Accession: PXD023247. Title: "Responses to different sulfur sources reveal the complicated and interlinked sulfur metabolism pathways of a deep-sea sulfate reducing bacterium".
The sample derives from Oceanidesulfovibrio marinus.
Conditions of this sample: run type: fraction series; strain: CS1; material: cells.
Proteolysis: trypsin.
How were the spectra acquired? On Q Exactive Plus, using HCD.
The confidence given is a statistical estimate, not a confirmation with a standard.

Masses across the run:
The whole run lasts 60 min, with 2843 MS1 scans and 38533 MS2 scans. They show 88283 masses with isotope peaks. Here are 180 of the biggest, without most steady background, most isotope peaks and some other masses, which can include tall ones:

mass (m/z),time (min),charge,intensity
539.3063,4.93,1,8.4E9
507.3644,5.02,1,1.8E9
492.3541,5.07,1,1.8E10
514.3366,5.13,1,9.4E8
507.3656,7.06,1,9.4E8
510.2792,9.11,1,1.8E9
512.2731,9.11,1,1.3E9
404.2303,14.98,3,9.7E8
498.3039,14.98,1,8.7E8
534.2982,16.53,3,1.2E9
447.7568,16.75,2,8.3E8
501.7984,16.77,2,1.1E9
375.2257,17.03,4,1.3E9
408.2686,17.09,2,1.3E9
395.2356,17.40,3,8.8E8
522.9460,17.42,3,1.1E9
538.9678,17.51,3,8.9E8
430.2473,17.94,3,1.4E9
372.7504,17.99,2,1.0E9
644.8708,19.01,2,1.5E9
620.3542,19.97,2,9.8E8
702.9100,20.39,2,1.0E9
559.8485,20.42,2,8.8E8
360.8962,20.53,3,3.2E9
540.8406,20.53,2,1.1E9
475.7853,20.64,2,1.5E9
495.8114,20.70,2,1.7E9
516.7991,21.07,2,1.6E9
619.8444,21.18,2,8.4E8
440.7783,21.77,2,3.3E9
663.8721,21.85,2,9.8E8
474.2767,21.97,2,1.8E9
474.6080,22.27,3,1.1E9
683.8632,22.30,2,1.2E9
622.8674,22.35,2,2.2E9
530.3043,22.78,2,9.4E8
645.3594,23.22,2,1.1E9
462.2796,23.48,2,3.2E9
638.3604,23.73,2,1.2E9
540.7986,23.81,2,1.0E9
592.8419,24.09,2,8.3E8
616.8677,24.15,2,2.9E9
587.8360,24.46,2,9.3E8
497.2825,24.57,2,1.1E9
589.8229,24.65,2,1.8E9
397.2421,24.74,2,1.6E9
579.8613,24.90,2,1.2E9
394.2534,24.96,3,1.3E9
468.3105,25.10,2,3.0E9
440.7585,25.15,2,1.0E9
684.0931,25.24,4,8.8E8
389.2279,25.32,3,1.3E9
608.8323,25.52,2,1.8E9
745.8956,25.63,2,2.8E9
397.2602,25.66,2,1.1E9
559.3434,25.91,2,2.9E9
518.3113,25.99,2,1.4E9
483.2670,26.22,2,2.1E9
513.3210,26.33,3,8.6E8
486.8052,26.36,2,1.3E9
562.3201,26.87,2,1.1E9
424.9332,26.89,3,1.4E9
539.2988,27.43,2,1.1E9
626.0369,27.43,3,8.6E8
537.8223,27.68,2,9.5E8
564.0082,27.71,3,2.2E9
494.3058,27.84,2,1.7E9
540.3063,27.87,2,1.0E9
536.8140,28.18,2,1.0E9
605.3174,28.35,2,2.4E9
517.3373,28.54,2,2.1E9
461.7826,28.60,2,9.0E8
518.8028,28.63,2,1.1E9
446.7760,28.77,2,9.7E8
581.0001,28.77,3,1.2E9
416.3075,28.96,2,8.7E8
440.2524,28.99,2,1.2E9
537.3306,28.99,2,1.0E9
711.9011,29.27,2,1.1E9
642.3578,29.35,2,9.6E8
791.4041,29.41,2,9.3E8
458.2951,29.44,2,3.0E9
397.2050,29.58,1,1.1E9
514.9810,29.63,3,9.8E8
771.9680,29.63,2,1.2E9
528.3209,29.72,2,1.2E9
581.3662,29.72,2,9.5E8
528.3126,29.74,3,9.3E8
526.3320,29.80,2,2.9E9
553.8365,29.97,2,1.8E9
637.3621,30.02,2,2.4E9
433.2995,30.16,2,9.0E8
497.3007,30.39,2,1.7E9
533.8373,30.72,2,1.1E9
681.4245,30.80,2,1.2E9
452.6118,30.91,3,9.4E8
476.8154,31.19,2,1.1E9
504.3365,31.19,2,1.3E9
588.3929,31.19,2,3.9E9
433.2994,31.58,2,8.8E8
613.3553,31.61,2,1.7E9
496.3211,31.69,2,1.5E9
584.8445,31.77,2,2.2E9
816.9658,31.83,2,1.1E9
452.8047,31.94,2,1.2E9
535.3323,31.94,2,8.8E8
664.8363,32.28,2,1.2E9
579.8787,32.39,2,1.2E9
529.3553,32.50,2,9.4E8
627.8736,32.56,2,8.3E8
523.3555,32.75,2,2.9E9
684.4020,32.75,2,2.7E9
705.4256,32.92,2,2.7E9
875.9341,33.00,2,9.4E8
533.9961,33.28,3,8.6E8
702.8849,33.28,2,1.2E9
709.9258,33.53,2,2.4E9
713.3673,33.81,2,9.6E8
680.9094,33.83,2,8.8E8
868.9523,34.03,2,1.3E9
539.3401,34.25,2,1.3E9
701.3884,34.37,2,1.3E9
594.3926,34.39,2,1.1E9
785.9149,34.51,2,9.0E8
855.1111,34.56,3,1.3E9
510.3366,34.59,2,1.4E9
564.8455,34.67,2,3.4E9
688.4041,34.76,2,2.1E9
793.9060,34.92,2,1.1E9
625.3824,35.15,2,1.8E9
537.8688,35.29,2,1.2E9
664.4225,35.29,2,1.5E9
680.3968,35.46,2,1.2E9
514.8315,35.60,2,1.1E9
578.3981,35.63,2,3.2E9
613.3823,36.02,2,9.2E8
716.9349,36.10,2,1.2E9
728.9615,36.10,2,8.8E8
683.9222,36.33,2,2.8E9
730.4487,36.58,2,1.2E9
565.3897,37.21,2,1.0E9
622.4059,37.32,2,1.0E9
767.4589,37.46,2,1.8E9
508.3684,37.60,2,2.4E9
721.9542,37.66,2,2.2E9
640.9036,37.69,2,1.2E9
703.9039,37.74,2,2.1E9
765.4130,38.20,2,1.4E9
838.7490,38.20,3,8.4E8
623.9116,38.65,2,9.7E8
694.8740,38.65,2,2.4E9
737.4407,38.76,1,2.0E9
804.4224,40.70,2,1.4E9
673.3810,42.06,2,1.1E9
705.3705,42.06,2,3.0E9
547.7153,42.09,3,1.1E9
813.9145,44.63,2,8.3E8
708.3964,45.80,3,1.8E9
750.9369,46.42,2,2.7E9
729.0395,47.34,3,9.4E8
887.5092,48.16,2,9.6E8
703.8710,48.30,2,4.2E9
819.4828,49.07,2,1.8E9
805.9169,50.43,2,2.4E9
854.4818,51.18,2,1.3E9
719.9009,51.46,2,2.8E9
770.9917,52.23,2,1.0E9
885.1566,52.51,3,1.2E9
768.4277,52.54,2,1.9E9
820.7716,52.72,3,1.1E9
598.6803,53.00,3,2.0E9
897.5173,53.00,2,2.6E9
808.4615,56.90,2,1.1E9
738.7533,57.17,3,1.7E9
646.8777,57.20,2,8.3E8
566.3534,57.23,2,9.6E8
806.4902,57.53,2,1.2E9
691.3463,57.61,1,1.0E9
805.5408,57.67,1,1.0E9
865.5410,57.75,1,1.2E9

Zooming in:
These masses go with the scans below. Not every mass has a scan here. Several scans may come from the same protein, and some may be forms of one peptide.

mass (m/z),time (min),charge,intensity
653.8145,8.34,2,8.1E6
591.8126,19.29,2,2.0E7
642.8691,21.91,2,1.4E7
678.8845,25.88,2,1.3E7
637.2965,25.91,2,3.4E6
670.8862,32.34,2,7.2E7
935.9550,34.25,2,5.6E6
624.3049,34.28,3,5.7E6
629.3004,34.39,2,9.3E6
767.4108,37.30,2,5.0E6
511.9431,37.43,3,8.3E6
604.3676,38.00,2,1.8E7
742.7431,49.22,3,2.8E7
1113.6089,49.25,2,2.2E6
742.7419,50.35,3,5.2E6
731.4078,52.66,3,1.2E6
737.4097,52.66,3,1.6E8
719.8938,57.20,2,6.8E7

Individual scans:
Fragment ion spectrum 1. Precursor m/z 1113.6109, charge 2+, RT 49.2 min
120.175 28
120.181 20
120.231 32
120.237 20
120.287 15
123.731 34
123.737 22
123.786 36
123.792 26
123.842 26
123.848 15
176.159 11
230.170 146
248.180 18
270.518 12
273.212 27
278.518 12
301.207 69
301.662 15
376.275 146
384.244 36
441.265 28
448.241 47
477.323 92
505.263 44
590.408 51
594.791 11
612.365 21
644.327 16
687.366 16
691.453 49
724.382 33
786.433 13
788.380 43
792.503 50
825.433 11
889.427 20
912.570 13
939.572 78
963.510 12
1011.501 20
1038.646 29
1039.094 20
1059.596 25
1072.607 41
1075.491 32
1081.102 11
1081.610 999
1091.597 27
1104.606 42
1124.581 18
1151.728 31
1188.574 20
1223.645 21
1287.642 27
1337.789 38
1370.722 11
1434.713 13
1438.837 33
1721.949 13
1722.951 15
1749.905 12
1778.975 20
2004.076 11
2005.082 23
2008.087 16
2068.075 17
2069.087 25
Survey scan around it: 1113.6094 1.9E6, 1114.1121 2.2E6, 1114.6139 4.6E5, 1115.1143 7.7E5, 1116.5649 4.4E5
Likeliest peptide: [+229.1629]-AM[+15.9949]GPGETGELVFTTLTK[+229.1629]
Estimated probability: 99%
From: Phenylacetate-coenzyme A ligase (E8L03_02535, A0ABX6NE47)
Peak identities: y1 = 376.275, y2 = 477.323, y3 = 590.408, y4 = 691.453, y5 = 792.503, y6 = 939.572, y7 = 1038.646, y8 = 1151.728, y10 = 1337.789, y11 = 1438.837, y14 = 1721.949, y15 = 1778.975, y16++ = 963.510, b1 = 301.207, b2 = 448.241, b3 = 505.263, b6 = 788.380, b7 = 889.427, b9 = 1075.491, b10 = 1188.574, b11 = 1287.642, b12 = 1434.713, b15 = 1749.905, b2-CH4SO = 384.244, b3-CH4SO = 441.265, b6-CH4SO = 724.382, b7-CH4SO = 825.433, b10-CH4SO = 1124.581, b11-CH4SO = 1223.645, b12-CH4SO = 1370.722, a1 = 273.212, parent-CH4SO++ = 1081.610, parent-H2O++ = 1104.606, whole tag = 230.170, y14 isotope = 1722.951

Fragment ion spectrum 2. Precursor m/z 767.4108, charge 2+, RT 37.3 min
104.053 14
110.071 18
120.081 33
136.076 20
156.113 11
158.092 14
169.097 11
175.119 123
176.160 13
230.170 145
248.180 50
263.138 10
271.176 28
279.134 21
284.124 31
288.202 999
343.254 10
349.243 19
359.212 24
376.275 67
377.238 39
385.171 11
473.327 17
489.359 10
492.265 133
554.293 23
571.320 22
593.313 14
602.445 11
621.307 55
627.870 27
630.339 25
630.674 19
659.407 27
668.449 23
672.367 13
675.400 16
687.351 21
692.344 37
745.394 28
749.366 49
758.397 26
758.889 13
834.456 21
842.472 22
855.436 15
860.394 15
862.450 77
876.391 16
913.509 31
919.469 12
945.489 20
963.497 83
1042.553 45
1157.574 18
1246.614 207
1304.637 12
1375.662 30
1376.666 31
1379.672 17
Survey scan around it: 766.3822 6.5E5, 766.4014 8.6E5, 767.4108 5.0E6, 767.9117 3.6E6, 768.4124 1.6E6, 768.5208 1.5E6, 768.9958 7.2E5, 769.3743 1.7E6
Likeliest peptide: [+229.1629]-FDEAGITPADIR
Estimated probability: 99%
From: Phenylacetate-coenzyme A ligase (E8L03_02535, A0ABX6NE47)
Peak identities: y1 = 175.119, y2 = 288.202, y5 = 571.320, y6 = 672.367, y8 = 842.472, y9 = 913.509, y10 = 1042.553, y11 = 1157.574, b1 = 377.238, b2 = 492.265, b3 = 621.307, b4 = 692.344, b5 = 749.366, b6 = 862.450, b7 = 963.497, b10 = 1246.614, y1-NH3 = 158.092, y2-NH3 = 271.176, y5-NH3 = 554.293, b7-H2O = 945.489, a1 = 349.243, a3 = 593.313, a6 = 834.456, parent-H2O++ = 758.397, parent-NH3++ = 758.889, int. PA = 169.097, int. PAD = 284.124, int. TPAD = 385.171, immonium F = 120.081, whole tag = 230.170

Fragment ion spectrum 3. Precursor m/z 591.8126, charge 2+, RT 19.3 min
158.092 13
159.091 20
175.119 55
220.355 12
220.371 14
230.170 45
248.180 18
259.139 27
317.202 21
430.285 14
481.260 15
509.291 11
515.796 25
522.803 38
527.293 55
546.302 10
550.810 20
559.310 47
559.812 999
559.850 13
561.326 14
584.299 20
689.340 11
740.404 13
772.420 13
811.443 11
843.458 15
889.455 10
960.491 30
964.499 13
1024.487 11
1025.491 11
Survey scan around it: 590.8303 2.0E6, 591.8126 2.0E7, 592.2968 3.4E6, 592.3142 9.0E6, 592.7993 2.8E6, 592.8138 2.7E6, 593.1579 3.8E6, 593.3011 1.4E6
Likeliest peptide: [+229.1629]-SLMM[+15.9949]AGATR
Estimated probability: 85%
From: Phenylacetate-coenzyme A ligase (E8L03_02535, A0ABX6NE47)
Peak identities: y1 = 175.119, b1 = 317.202, b2 = 430.285, b3 = 561.326, y1-NH3 = 158.092, y2-NH3 = 259.139, y7-CH4SO = 689.340, b6-CH4SO = 772.420, b7-CH4SO = 843.458, b7-H2O = 889.455, parent-CH4SO++ = 559.812, whole tag = 230.170

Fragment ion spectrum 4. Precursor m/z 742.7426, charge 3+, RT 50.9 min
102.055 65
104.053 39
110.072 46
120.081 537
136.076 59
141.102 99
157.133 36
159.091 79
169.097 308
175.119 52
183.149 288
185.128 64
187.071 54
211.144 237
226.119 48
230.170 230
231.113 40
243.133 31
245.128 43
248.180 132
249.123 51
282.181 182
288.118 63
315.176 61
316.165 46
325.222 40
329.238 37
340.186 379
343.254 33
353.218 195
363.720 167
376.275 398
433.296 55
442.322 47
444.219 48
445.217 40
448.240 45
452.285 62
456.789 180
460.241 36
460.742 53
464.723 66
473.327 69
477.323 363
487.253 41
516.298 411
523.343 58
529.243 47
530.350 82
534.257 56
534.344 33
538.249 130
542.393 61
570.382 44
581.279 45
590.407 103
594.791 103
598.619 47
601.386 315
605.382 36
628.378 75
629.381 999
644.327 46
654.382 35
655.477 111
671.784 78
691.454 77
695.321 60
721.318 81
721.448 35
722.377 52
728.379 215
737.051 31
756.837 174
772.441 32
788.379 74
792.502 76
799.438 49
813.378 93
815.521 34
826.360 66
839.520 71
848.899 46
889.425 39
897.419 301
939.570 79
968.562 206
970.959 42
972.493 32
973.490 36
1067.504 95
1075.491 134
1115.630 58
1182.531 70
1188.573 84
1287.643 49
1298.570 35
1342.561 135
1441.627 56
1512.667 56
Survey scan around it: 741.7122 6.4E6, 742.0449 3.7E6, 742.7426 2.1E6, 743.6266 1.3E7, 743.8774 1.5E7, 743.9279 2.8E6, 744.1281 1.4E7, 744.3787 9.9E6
The same neutral mass as scan 1, in a different charge state, but 2 min later. Shared peaks include that scan's b10, b11, y1, y2, y3, y4, y5 and y6.
Likeliest peptide: [+229.1629]-AM[+15.9949]GPGETGELVFTTLTK[+229.1629]
Estimated probability: 99%
From: Phenylacetate-coenzyme A ligase (E8L03_02535, A0ABX6NE47)
Peak identities: y1 = 376.275, y2 = 477.323, y3 = 590.407, y4 = 691.454, y5 = 792.502, y6 = 939.570, b2 = 448.240, b6 = 788.379, b7 = 889.425, b9 = 1075.491, b10 = 1188.573, b11 = 1287.643, b3-H2O = 487.253, immonium E = 102.055, immonium M = 104.053, immonium F = 120.081, whole tag = 230.170

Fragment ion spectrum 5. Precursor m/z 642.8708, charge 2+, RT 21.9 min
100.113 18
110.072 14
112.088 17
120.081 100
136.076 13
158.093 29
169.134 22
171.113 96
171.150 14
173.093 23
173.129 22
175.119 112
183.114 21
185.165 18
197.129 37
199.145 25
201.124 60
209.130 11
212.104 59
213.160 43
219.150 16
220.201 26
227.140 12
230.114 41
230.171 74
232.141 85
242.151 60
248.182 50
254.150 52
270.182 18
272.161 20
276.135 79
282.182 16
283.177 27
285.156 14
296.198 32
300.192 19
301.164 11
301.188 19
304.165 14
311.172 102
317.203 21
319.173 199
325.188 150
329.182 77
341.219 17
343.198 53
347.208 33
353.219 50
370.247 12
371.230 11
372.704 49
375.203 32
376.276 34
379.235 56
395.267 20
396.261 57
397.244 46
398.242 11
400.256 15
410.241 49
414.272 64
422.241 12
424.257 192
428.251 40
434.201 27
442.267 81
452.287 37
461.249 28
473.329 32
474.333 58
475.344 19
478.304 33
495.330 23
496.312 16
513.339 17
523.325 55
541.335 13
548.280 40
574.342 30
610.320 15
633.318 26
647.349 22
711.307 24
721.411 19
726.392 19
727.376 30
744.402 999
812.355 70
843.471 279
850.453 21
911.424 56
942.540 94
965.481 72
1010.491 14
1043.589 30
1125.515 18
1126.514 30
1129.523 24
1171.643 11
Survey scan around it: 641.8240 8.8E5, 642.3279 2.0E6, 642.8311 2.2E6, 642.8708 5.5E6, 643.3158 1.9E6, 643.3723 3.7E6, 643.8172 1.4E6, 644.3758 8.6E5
Likeliest peptide: LGATVVPVSGGATR
Estimated probability: 99%
From: Phenylacetate-coenzyme A ligase (E8L03_02535, A0ABX6NE47)
Peak identities: y1 = 175.119, y3 = 347.208, y5 = 461.249, y6 = 548.280, y7 = 647.349, y8 = 744.402, y8++ = 372.704, y9 = 843.471, y9++ = 422.241, y10 = 942.540, y11 = 1043.589, y13 = 1171.643, b2 = 171.113, b3 = 242.151, b4 = 343.198, b5 = 442.267, b6 = 541.335, y1-NH3 = 158.093, y8-H2O = 726.392, y8-NH3 = 727.376, b4-H2O = 325.188, b5-H2O = 424.257, b6-H2O = 523.325, a5 = 414.272, a6 = 513.339, int. VP-CO = 169.134, int. VV-CO = 171.150, int. AT = 173.093, int. TV-CO = 173.129, int. TV-H2O = 183.114, int. VP = 197.129, int. VV = 199.145, int. TV = 201.124, int. GAT-H2O = 212.104, int. GAT = 230.114, int. ATV-H2O = 254.150, int. ATV = 272.161, int. TVV-H2O = 282.182, int. VVP = 296.198, int. TVV = 300.192, int. GATV = 329.182, int. ATVV = 371.230, int. VVPV = 395.267, int. TVVP = 397.244, immonium R-NH3 = 112.088

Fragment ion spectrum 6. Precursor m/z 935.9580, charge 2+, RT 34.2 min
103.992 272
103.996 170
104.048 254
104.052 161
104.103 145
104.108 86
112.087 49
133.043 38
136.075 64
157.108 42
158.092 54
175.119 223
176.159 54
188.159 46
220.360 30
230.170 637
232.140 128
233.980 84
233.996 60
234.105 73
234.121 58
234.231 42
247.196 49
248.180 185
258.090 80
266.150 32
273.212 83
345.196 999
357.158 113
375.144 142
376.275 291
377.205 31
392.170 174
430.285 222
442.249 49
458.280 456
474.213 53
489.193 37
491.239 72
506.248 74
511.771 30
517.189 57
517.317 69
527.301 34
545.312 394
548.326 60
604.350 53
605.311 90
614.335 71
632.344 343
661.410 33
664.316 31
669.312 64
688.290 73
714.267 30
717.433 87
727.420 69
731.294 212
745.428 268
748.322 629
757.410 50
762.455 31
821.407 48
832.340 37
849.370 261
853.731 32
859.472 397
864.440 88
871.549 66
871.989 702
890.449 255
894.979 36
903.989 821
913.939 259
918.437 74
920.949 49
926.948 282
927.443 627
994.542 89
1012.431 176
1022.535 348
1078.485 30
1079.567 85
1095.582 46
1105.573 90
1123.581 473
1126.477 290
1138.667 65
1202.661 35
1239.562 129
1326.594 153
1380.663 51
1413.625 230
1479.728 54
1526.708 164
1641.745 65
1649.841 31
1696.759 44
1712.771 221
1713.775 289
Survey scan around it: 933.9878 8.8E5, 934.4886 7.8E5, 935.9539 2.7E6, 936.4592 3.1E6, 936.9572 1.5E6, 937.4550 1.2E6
Likeliest peptide: [+229.1629]-DLSSLNYTPC[+57.0215]VC[+57.0215]GR
Estimated probability: 99%
From: Phenylacetate-coenzyme A ligase (E8L03_02535, A0ABX6NE47)
Peak identities: y1 = 175.119, y2 = 232.140, y3 = 392.170, y4 = 491.239, y6 = 748.322, y7 = 849.370, y8 = 1012.431, y9 = 1126.477, y10 = 1239.562, y11 = 1326.594, y12 = 1413.625, y13 = 1526.708, b1 = 345.196, b2 = 458.280, b3 = 545.312, b4 = 632.344, b5 = 745.428, b6 = 859.472, b7 = 1022.535, b8 = 1123.581, b10 = 1380.663, b11 = 1479.728, y1-H2O = 157.108, y1-NH3 = 158.092, y3-NH3 = 375.144, y4-NH3 = 474.213, y6-NH3 = 731.294, y7-NH3 = 832.340, b3-H2O = 527.301, b4-H2O = 614.335, b5-H2O = 727.420, b8-H2O = 1105.573, a2 = 430.285, a3 = 517.317, a4 = 604.350, a5 = 717.433, a7 = 994.542, a8 = 1095.582, parent-H2O++ = 926.948, parent-NH3++ = 927.443, int. PC[+57.0215] = 258.090, int. PC[+57.0215]V = 357.158, int. PC[+57.0215]VC[+57.0215] = 517.189, immonium R-NH3 = 112.087, immonium C(cam) = 133.043, immonium Y = 136.075, whole tag = 230.170

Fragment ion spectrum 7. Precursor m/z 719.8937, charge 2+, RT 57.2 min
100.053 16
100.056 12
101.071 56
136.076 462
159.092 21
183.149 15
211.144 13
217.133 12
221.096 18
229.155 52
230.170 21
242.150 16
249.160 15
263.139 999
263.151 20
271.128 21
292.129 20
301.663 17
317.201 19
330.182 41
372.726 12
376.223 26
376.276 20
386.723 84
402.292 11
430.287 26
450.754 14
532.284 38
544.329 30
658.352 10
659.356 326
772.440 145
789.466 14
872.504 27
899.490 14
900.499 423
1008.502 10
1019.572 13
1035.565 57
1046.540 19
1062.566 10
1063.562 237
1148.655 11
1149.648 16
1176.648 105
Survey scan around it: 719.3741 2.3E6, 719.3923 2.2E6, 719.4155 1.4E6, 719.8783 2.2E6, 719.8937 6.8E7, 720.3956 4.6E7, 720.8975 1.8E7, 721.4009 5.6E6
Likeliest peptide: [+229.1629]-SLNDLQYLPF
Estimated probability: 99%
From: Phenylacetate-coenzyme A ligase (E8L03_02535, A0ABX6NE47)
Peak identities: y2 = 263.139, y3 = 376.223, b1 = 317.201, b2 = 430.287, b3 = 544.329, b4 = 659.356, b5 = 772.440, b6 = 900.499, b7 = 1063.562, b8 = 1176.648, b7-NH3 = 1046.540, a2 = 402.292, a6 = 872.504, a7 = 1035.565, a8 = 1148.655, int. LP-CO = 183.149, int. LP = 211.144, int. LQ = 242.150, int. QY = 292.129, immonium Q = 101.071, immonium Y = 136.076, whole tag = 230.170

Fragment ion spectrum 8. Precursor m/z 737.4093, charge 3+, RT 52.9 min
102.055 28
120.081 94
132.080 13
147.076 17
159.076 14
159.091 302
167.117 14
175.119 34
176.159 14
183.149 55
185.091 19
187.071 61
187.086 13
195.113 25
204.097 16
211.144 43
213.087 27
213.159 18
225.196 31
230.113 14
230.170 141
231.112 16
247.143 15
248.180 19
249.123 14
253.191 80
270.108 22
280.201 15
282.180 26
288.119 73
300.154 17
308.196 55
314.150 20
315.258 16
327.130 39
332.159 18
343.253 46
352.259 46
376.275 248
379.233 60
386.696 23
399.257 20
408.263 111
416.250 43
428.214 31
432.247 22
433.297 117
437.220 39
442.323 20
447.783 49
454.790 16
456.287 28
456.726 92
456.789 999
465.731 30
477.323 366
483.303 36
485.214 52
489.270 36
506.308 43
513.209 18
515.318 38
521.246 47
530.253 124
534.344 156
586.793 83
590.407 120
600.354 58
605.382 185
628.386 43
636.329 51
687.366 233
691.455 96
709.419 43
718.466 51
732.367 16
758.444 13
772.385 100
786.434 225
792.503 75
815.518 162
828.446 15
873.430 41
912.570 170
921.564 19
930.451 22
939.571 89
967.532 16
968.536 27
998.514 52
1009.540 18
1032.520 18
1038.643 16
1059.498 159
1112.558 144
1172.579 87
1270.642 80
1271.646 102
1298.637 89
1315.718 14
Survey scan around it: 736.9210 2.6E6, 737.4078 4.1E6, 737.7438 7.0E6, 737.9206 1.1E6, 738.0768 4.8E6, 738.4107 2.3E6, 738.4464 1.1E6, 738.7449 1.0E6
Against scan 4, this peptide measures about 16.00 Da lighter. The peaks in common include that scan's y1, y2, y3, y4, y5 and y6. Shifted by that mass: scan 4's b2 to 432.247, b6 to 772.385, b7 to 873.430, b9 to 1059.498, b10 to 1172.579.
Likeliest peptide: [+229.1629]-AMGPGETGELVFTTLTK[+229.1629]
Estimated probability: 99%
From: Phenylacetate-coenzyme A ligase (E8L03_02535, A0ABX6NE47)
Peak identities: y1 = 376.275, y2 = 477.323, y3 = 590.407, y4 = 691.455, y5 = 792.503, y6 = 939.571, y7 = 1038.643, b2 = 432.247, b3 = 489.270, b6 = 772.385, b7 = 873.430, b8 = 930.451, b9 = 1059.498, b10 = 1172.579, b11 = 1271.646, y6-H2O = 921.564, int. GET-H2O = 270.108, int. GET = 288.119, int. GEL = 300.154, immonium E = 102.055, immonium F = 120.081, whole tag = 230.170
Probable co-eluting peptide: [+229.1629]-WVGDVPDGGWPPLATGK[+229.1629]/3 at m/z 737.41, with y2 = 433.297, b2 = 515.318, y3 = 534.344, y4 = 605.382, b4 = 687.366, y5 = 718.466, b5 = 786.434, y6 = 815.518, y7 = 912.570, b7 = 998.514, b9 = 1112.558, b10 = 1298.637

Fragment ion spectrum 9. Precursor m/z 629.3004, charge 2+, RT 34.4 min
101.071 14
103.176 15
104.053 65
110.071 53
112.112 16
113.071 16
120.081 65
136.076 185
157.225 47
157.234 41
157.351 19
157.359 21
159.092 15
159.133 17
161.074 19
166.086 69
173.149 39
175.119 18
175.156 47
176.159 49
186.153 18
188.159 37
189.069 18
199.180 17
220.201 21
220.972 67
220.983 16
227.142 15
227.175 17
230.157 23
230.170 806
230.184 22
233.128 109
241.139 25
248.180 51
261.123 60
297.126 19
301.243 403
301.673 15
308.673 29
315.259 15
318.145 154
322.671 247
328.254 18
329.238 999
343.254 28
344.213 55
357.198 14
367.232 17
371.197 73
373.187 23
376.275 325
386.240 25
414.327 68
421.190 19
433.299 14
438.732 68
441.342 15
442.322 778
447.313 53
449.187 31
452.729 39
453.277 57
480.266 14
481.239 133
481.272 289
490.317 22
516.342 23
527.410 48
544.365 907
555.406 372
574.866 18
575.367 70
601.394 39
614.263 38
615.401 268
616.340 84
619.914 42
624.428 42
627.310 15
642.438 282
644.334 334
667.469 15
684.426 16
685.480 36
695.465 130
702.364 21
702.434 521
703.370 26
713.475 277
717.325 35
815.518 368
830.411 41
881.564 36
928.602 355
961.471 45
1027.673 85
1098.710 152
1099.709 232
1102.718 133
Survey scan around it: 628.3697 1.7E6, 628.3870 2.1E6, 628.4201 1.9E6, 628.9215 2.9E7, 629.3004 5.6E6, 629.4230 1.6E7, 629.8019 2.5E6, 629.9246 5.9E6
Likeliest peptide: [+229.1629]-NHYPYGMF
Estimated probability: 80%
From: Phenylacetate-coenzyme A ligase (E8L03_02535, A0ABX6NE47), if the peptide is right
Peak identities: y1 = 166.086, y2 = 297.126, y5 = 614.263, b1 = 344.213, b2 = 481.272, b3 = 644.334, b4++ = 371.197, b5++ = 452.729, b6 = 961.471, b6++ = 481.239, b3-NH3 = 627.310, a2 = 453.277, a3 = 616.340, immonium M = 104.053, immonium H = 110.071, immonium F = 120.081, immonium Y = 136.076, whole tag = 230.170

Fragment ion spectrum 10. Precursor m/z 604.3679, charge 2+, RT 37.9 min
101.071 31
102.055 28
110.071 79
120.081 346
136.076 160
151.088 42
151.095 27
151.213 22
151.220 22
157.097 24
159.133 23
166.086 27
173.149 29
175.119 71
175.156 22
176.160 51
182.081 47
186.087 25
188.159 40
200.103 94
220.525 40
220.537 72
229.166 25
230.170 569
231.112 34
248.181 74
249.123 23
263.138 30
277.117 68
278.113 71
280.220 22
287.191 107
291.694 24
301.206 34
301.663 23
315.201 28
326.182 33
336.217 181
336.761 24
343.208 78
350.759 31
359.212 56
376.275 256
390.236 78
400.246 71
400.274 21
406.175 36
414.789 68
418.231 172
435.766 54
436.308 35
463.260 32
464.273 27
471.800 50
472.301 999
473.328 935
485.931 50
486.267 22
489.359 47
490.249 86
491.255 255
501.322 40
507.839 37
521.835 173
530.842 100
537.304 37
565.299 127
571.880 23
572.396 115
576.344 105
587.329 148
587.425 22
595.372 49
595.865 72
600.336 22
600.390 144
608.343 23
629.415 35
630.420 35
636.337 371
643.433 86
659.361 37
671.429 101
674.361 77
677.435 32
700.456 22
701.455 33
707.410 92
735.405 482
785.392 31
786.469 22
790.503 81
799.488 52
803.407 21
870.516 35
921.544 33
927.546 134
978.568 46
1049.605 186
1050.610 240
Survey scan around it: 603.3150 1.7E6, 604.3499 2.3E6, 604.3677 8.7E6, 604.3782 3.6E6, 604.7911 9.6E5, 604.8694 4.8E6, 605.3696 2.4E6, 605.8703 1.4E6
Likeliest peptide: [+229.1629]-GMFAVPK[+229.1629]
Estimated probability: 99%
From: Phenylacetate-coenzyme A ligase (E8L03_02535, A0ABX6NE47)
Peak identities: y1 = 376.275, y2 = 473.328, y3 = 572.396, y4 = 643.433, y5 = 790.503, y6 = 921.544, b1 = 287.191, b2 = 418.231, b3 = 565.299, b4 = 636.337, b5 = 735.405, a2 = 390.236, a3 = 537.304, a4 = 608.343, a5 = 707.410, immonium F = 120.081, whole tag = 230.170

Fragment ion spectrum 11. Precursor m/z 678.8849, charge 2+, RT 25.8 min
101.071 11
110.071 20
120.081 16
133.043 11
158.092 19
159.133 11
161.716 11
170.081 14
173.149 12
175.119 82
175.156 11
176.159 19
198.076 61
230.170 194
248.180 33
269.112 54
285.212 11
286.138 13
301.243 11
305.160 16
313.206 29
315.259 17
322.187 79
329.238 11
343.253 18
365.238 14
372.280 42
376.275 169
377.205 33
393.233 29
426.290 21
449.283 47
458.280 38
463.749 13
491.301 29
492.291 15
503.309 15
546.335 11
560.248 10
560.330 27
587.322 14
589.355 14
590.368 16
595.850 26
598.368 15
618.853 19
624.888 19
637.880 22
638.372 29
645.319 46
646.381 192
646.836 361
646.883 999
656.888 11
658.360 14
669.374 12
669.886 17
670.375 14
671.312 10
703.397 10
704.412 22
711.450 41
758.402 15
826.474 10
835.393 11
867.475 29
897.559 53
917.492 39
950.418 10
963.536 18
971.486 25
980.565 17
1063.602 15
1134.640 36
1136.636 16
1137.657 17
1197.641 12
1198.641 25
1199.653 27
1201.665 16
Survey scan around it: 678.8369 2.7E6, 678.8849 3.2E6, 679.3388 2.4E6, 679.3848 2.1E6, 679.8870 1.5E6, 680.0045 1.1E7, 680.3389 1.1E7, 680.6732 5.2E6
Likeliest peptide: [+229.1629]-M[+15.9949]IYNVDK[+229.1629]
Estimated probability: 90%
From: Phenylacetate-coenzyme A ligase (E8L03_02535, A0ABX6NE47)
Peak identities: y1 = 376.275, y2 = 491.301, y3 = 590.368, y4 = 704.412, y5 = 867.475, y6 = 980.565, b1 = 377.205, y6-NH3 = 963.536, b2-CH4SO = 426.290, b3-CH4SO = 589.355, b4-CH4SO = 703.397, b6-CH4SO = 917.492, parent-CH4SO++ = 646.883, parent-NH3++ = 670.375, whole tag = 230.170

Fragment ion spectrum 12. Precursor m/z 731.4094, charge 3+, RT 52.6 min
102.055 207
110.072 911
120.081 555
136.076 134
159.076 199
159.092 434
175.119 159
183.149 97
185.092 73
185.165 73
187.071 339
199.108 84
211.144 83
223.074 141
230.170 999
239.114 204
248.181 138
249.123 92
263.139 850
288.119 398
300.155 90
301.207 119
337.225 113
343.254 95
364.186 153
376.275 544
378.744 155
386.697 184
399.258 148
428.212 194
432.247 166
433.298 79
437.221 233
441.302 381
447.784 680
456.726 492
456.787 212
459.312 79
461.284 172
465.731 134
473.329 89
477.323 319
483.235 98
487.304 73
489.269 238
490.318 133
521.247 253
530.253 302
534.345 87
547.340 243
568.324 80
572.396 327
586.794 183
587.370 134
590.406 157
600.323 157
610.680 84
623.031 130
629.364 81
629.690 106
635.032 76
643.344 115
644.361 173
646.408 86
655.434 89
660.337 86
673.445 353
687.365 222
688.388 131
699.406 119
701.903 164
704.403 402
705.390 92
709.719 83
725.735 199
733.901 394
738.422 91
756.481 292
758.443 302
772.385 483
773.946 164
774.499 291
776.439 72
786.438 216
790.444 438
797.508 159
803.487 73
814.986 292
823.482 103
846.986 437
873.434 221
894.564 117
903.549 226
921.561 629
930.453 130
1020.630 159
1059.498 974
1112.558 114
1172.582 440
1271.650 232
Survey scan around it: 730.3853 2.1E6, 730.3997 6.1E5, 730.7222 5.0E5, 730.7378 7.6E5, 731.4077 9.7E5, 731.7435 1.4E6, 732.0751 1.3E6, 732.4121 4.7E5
Compared with scan 8, this peptide measures about 18.00 Da lighter. The peaks in common include that scan's b7, b8, b9, b10, b11, y1, y2 and y3. Moved by the same mass: scan 8's y4 to 673.445, y5 to 774.499, y6 to 921.561, y7 to 1020.630.
Likeliest peptide: [+229.1629]-AMGPGETGELVFTT[-18.0106]LTK[+229.1629]
Estimated probability: 85%
From: Phenylacetate-coenzyme A ligase (E8L03_02535, A0ABX6NE47)
Peak identities: y1 = 376.275, y2 = 477.323, y3 = 590.406, y4 = 673.445, y4++ = 337.225, y5 = 774.499, y6 = 921.561, y6++ = 461.284, y7 = 1020.630, b1 = 301.207, b2 = 432.247, b3 = 489.269, b5 = 643.344, b6 = 772.385, b7 = 873.434, b8 = 930.453, b9 = 1059.498, b10 = 1172.582, b11 = 1271.650, y2-H2O = 459.312, y3-H2O = 572.396, y4-H2O = 655.434, y5-H2O = 756.481, y5-H2O++ = 378.744, y6-H2O = 903.549, parent-NH3+++ = 725.735, int. GET = 288.119, int. GEL = 300.155, immonium E = 102.055, immonium F = 120.081, whole tag = 230.170

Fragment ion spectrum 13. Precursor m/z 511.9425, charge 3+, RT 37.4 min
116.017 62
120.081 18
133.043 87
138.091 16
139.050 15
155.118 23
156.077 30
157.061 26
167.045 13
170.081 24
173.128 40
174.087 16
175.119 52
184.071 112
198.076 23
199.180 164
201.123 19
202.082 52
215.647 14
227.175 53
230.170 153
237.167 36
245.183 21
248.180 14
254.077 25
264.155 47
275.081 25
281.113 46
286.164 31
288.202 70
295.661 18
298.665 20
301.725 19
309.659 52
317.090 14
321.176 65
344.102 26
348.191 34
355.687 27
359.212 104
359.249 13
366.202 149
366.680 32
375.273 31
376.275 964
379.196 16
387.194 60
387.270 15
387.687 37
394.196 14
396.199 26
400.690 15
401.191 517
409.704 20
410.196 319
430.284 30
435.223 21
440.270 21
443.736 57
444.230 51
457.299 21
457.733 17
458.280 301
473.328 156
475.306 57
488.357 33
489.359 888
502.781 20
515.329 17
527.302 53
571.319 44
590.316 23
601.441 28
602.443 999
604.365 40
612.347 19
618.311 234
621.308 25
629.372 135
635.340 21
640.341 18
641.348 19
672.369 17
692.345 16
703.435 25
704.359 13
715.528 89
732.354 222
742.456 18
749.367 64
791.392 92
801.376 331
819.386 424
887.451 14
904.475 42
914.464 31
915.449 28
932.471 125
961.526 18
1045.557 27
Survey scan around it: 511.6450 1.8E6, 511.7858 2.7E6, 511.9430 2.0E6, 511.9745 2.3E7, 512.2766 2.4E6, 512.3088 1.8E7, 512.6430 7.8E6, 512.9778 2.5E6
The same neutral mass as scan 2, in a different charge state and at about the same time. Recurring here: scan 2's b3, b4, b5, y1, y2, y5 and y6.
Likeliest peptide: [+229.1629]-FDEAGITPADIR
Estimated probability: 90%
From: Phenylacetate-coenzyme A ligase (E8L03_02535, A0ABX6NE47)
Peak identities: y1 = 175.119, y2 = 288.202, y5 = 571.319, y5++ = 286.164, y6 = 672.369, y10+++ = 348.191, b3 = 621.308, b4 = 692.345, b5 = 749.367, immonium F = 120.081, whole tag = 230.170
Probable co-eluting peptide: [+229.1629]-EVC[+57.0215]NSILIK[+229.1629]/3 at m/z 511.97, with y1 = 376.275, b2 = 458.280, y2 = 489.359, y3 = 602.443, b3 = 618.311, y4 = 715.528, b4 = 732.354, b5 = 819.386, b6 = 932.471, b7 = 1045.557

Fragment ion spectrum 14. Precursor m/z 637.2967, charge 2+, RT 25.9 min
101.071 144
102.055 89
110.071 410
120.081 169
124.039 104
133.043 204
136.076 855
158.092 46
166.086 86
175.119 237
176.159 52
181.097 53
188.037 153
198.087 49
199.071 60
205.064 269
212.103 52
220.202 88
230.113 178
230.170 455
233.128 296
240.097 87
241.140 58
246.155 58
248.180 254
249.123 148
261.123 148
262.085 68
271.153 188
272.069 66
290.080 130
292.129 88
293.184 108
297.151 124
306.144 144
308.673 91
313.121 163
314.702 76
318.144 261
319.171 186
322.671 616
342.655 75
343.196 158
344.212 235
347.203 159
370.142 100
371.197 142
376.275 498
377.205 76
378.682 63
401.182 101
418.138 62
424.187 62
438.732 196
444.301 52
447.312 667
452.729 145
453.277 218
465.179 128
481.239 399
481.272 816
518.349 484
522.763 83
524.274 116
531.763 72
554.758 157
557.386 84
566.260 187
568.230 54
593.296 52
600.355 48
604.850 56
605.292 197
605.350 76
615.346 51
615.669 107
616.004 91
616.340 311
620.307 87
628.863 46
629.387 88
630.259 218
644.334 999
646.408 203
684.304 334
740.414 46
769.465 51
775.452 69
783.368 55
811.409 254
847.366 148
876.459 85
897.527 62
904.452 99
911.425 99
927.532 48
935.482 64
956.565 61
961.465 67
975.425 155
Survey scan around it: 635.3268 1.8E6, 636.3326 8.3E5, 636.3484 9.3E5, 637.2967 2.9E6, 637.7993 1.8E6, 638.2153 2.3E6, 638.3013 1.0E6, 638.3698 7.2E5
Likeliest peptide: [+229.1629]-NHYPYGM[+15.9949]F
Estimated probability: 99%
From: Phenylacetate-coenzyme A ligase (E8L03_02535, A0ABX6NE47)
Peak identities: y1 = 166.086, y2 = 313.121, y3 = 370.142, y5 = 630.259, b1 = 344.212, b2 = 481.272, b3 = 644.334, b4++ = 371.197, b5 = 904.452, b5++ = 452.729, b6 = 961.465, b6++ = 481.239, b7++ = 554.758, y2-CH4SO = 249.123, y3-CH4SO = 306.144, y5-CH4SO = 566.260, a2 = 453.277, a3 = 616.340, a5 = 876.459, int. PYG = 318.144, int. YPY = 424.187, int. PYGM[+15.9949] = 465.179, immonium H = 110.071, immonium F = 120.081, immonium Y = 136.076, whole tag = 230.170

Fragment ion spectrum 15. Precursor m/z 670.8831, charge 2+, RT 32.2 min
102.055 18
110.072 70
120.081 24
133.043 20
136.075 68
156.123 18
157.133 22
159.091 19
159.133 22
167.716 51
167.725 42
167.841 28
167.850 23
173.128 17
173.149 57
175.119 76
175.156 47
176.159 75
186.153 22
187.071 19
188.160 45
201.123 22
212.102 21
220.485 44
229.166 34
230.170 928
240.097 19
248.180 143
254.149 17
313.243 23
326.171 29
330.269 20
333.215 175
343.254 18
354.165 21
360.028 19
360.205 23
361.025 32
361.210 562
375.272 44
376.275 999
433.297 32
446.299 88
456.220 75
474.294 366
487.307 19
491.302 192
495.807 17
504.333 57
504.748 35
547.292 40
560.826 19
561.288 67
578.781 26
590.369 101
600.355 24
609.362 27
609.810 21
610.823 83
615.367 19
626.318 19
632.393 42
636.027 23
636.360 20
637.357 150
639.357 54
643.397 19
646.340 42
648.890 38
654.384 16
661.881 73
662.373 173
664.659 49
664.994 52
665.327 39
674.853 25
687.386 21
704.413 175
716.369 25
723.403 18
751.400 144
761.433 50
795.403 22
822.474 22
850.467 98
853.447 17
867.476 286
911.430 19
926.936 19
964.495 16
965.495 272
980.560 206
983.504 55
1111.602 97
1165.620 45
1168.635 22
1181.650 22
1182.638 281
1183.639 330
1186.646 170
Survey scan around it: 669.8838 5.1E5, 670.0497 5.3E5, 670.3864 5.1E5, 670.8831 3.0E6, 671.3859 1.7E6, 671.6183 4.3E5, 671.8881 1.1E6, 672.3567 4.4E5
Against scan 11, this peptide measures about 16.00 Da lighter. The peaks in common include scan 11's y1, y2, y3, y4, y5 and y6. Shifted by that mass: scan 11's b1 to 361.210.
Likeliest peptide: [+229.1629]-MIYNVDK[+229.1629]
Estimated probability: 90%
From: Phenylacetate-coenzyme A ligase (E8L03_02535, A0ABX6NE47)
Peak identities: y1 = 376.275, y2 = 491.302, y3 = 590.369, y4 = 704.413, y5 = 867.476, y6 = 980.560, b1 = 361.210, b2 = 474.294, b3 = 637.357, b4 = 751.400, b5 = 850.467, b6 = 965.495, y4-NH3 = 687.386, a1 = 333.215, a2 = 446.299, a3 = 609.362, a4 = 723.403, a5 = 822.474, parent-H2O++ = 661.881, parent-NH3++ = 662.373, immonium Y = 136.075, whole tag = 230.170

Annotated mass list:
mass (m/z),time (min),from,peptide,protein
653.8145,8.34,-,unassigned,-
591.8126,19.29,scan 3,[+229.1629]-SLMM[+15.9949]AGATR,Phenylacetate-coenzyme A ligase (A0ABX6NE47)
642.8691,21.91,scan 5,LGATVVPVSGGATR,Phenylacetate-coenzyme A ligase (A0ABX6NE47)
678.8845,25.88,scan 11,[+229.1629]-M[+15.9949]IYNVDK[+229.1629],Phenylacetate-coenzyme A ligase (A0ABX6NE47)
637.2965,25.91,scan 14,[+229.1629]-NHYPYGM[+15.9949]F,Phenylacetate-coenzyme A ligase (A0ABX6NE47)
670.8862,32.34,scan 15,[+229.1629]-MIYNVDK[+229.1629],Phenylacetate-coenzyme A ligase (A0ABX6NE47)
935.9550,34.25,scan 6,[+229.1629]-DLSSLNYTPC[+57.0215]VC[+57.0215]GR,Phenylacetate-coenzyme A ligase (A0ABX6NE47)
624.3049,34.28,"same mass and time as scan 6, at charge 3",[+229.1629]-DLSSLNYTPC[+57.0215]VC[+57.0215]GR,Phenylacetate-coenzyme A ligase (A0ABX6NE47)
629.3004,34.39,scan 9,[+229.1629]-NHYPYGMF (uncertain),"Phenylacetate-coenzyme A ligase (A0ABX6NE47), if the peptide is right"
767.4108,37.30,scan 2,[+229.1629]-FDEAGITPADIR,Phenylacetate-coenzyme A ligase (A0ABX6NE47)
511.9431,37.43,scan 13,[+229.1629]-FDEAGITPADIR,Phenylacetate-coenzyme A ligase (A0ABX6NE47)
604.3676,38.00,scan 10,[+229.1629]-GMFAVPK[+229.1629],Phenylacetate-coenzyme A ligase (A0ABX6NE47)
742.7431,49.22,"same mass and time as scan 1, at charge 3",[+229.1629]-AM[+15.9949]GPGETGELVFTTLTK[+229.1629],Phenylacetate-coenzyme A ligase (A0ABX6NE47)
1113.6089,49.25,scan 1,[+229.1629]-AM[+15.9949]GPGETGELVFTTLTK[+229.1629],Phenylacetate-coenzyme A ligase (A0ABX6NE47)
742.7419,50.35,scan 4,[+229.1629]-AM[+15.9949]GPGETGELVFTTLTK[+229.1629],Phenylacetate-coenzyme A ligase (A0ABX6NE47)
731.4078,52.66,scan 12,[+229.1629]-AMGPGETGELVFTT[-18.0106]LTK[+229.1629],Phenylacetate-coenzyme A ligase (A0ABX6NE47)
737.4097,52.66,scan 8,[+229.1629]-AMGPGETGELVFTTLTK[+229.1629],Phenylacetate-coenzyme A ligase (A0ABX6NE47)
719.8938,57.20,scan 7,[+229.1629]-SLNDLQYLPF,Phenylacetate-coenzyme A ligase (A0ABX6NE47)

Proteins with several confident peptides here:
- Scans 1, 2, 3, 4, 5, 6, 7, 8, 10, 11, 12, 13, 14 and 15: 9 peptides of Phenylacetate-coenzyme A ligase (E8L03_02535, A0ABX6NE47). These scans cover residues 1-7, 41-62, 70-81, 117-125, 151-164, 274-290 and 302-315 of its 433 residues. Scan 9 may belong here too.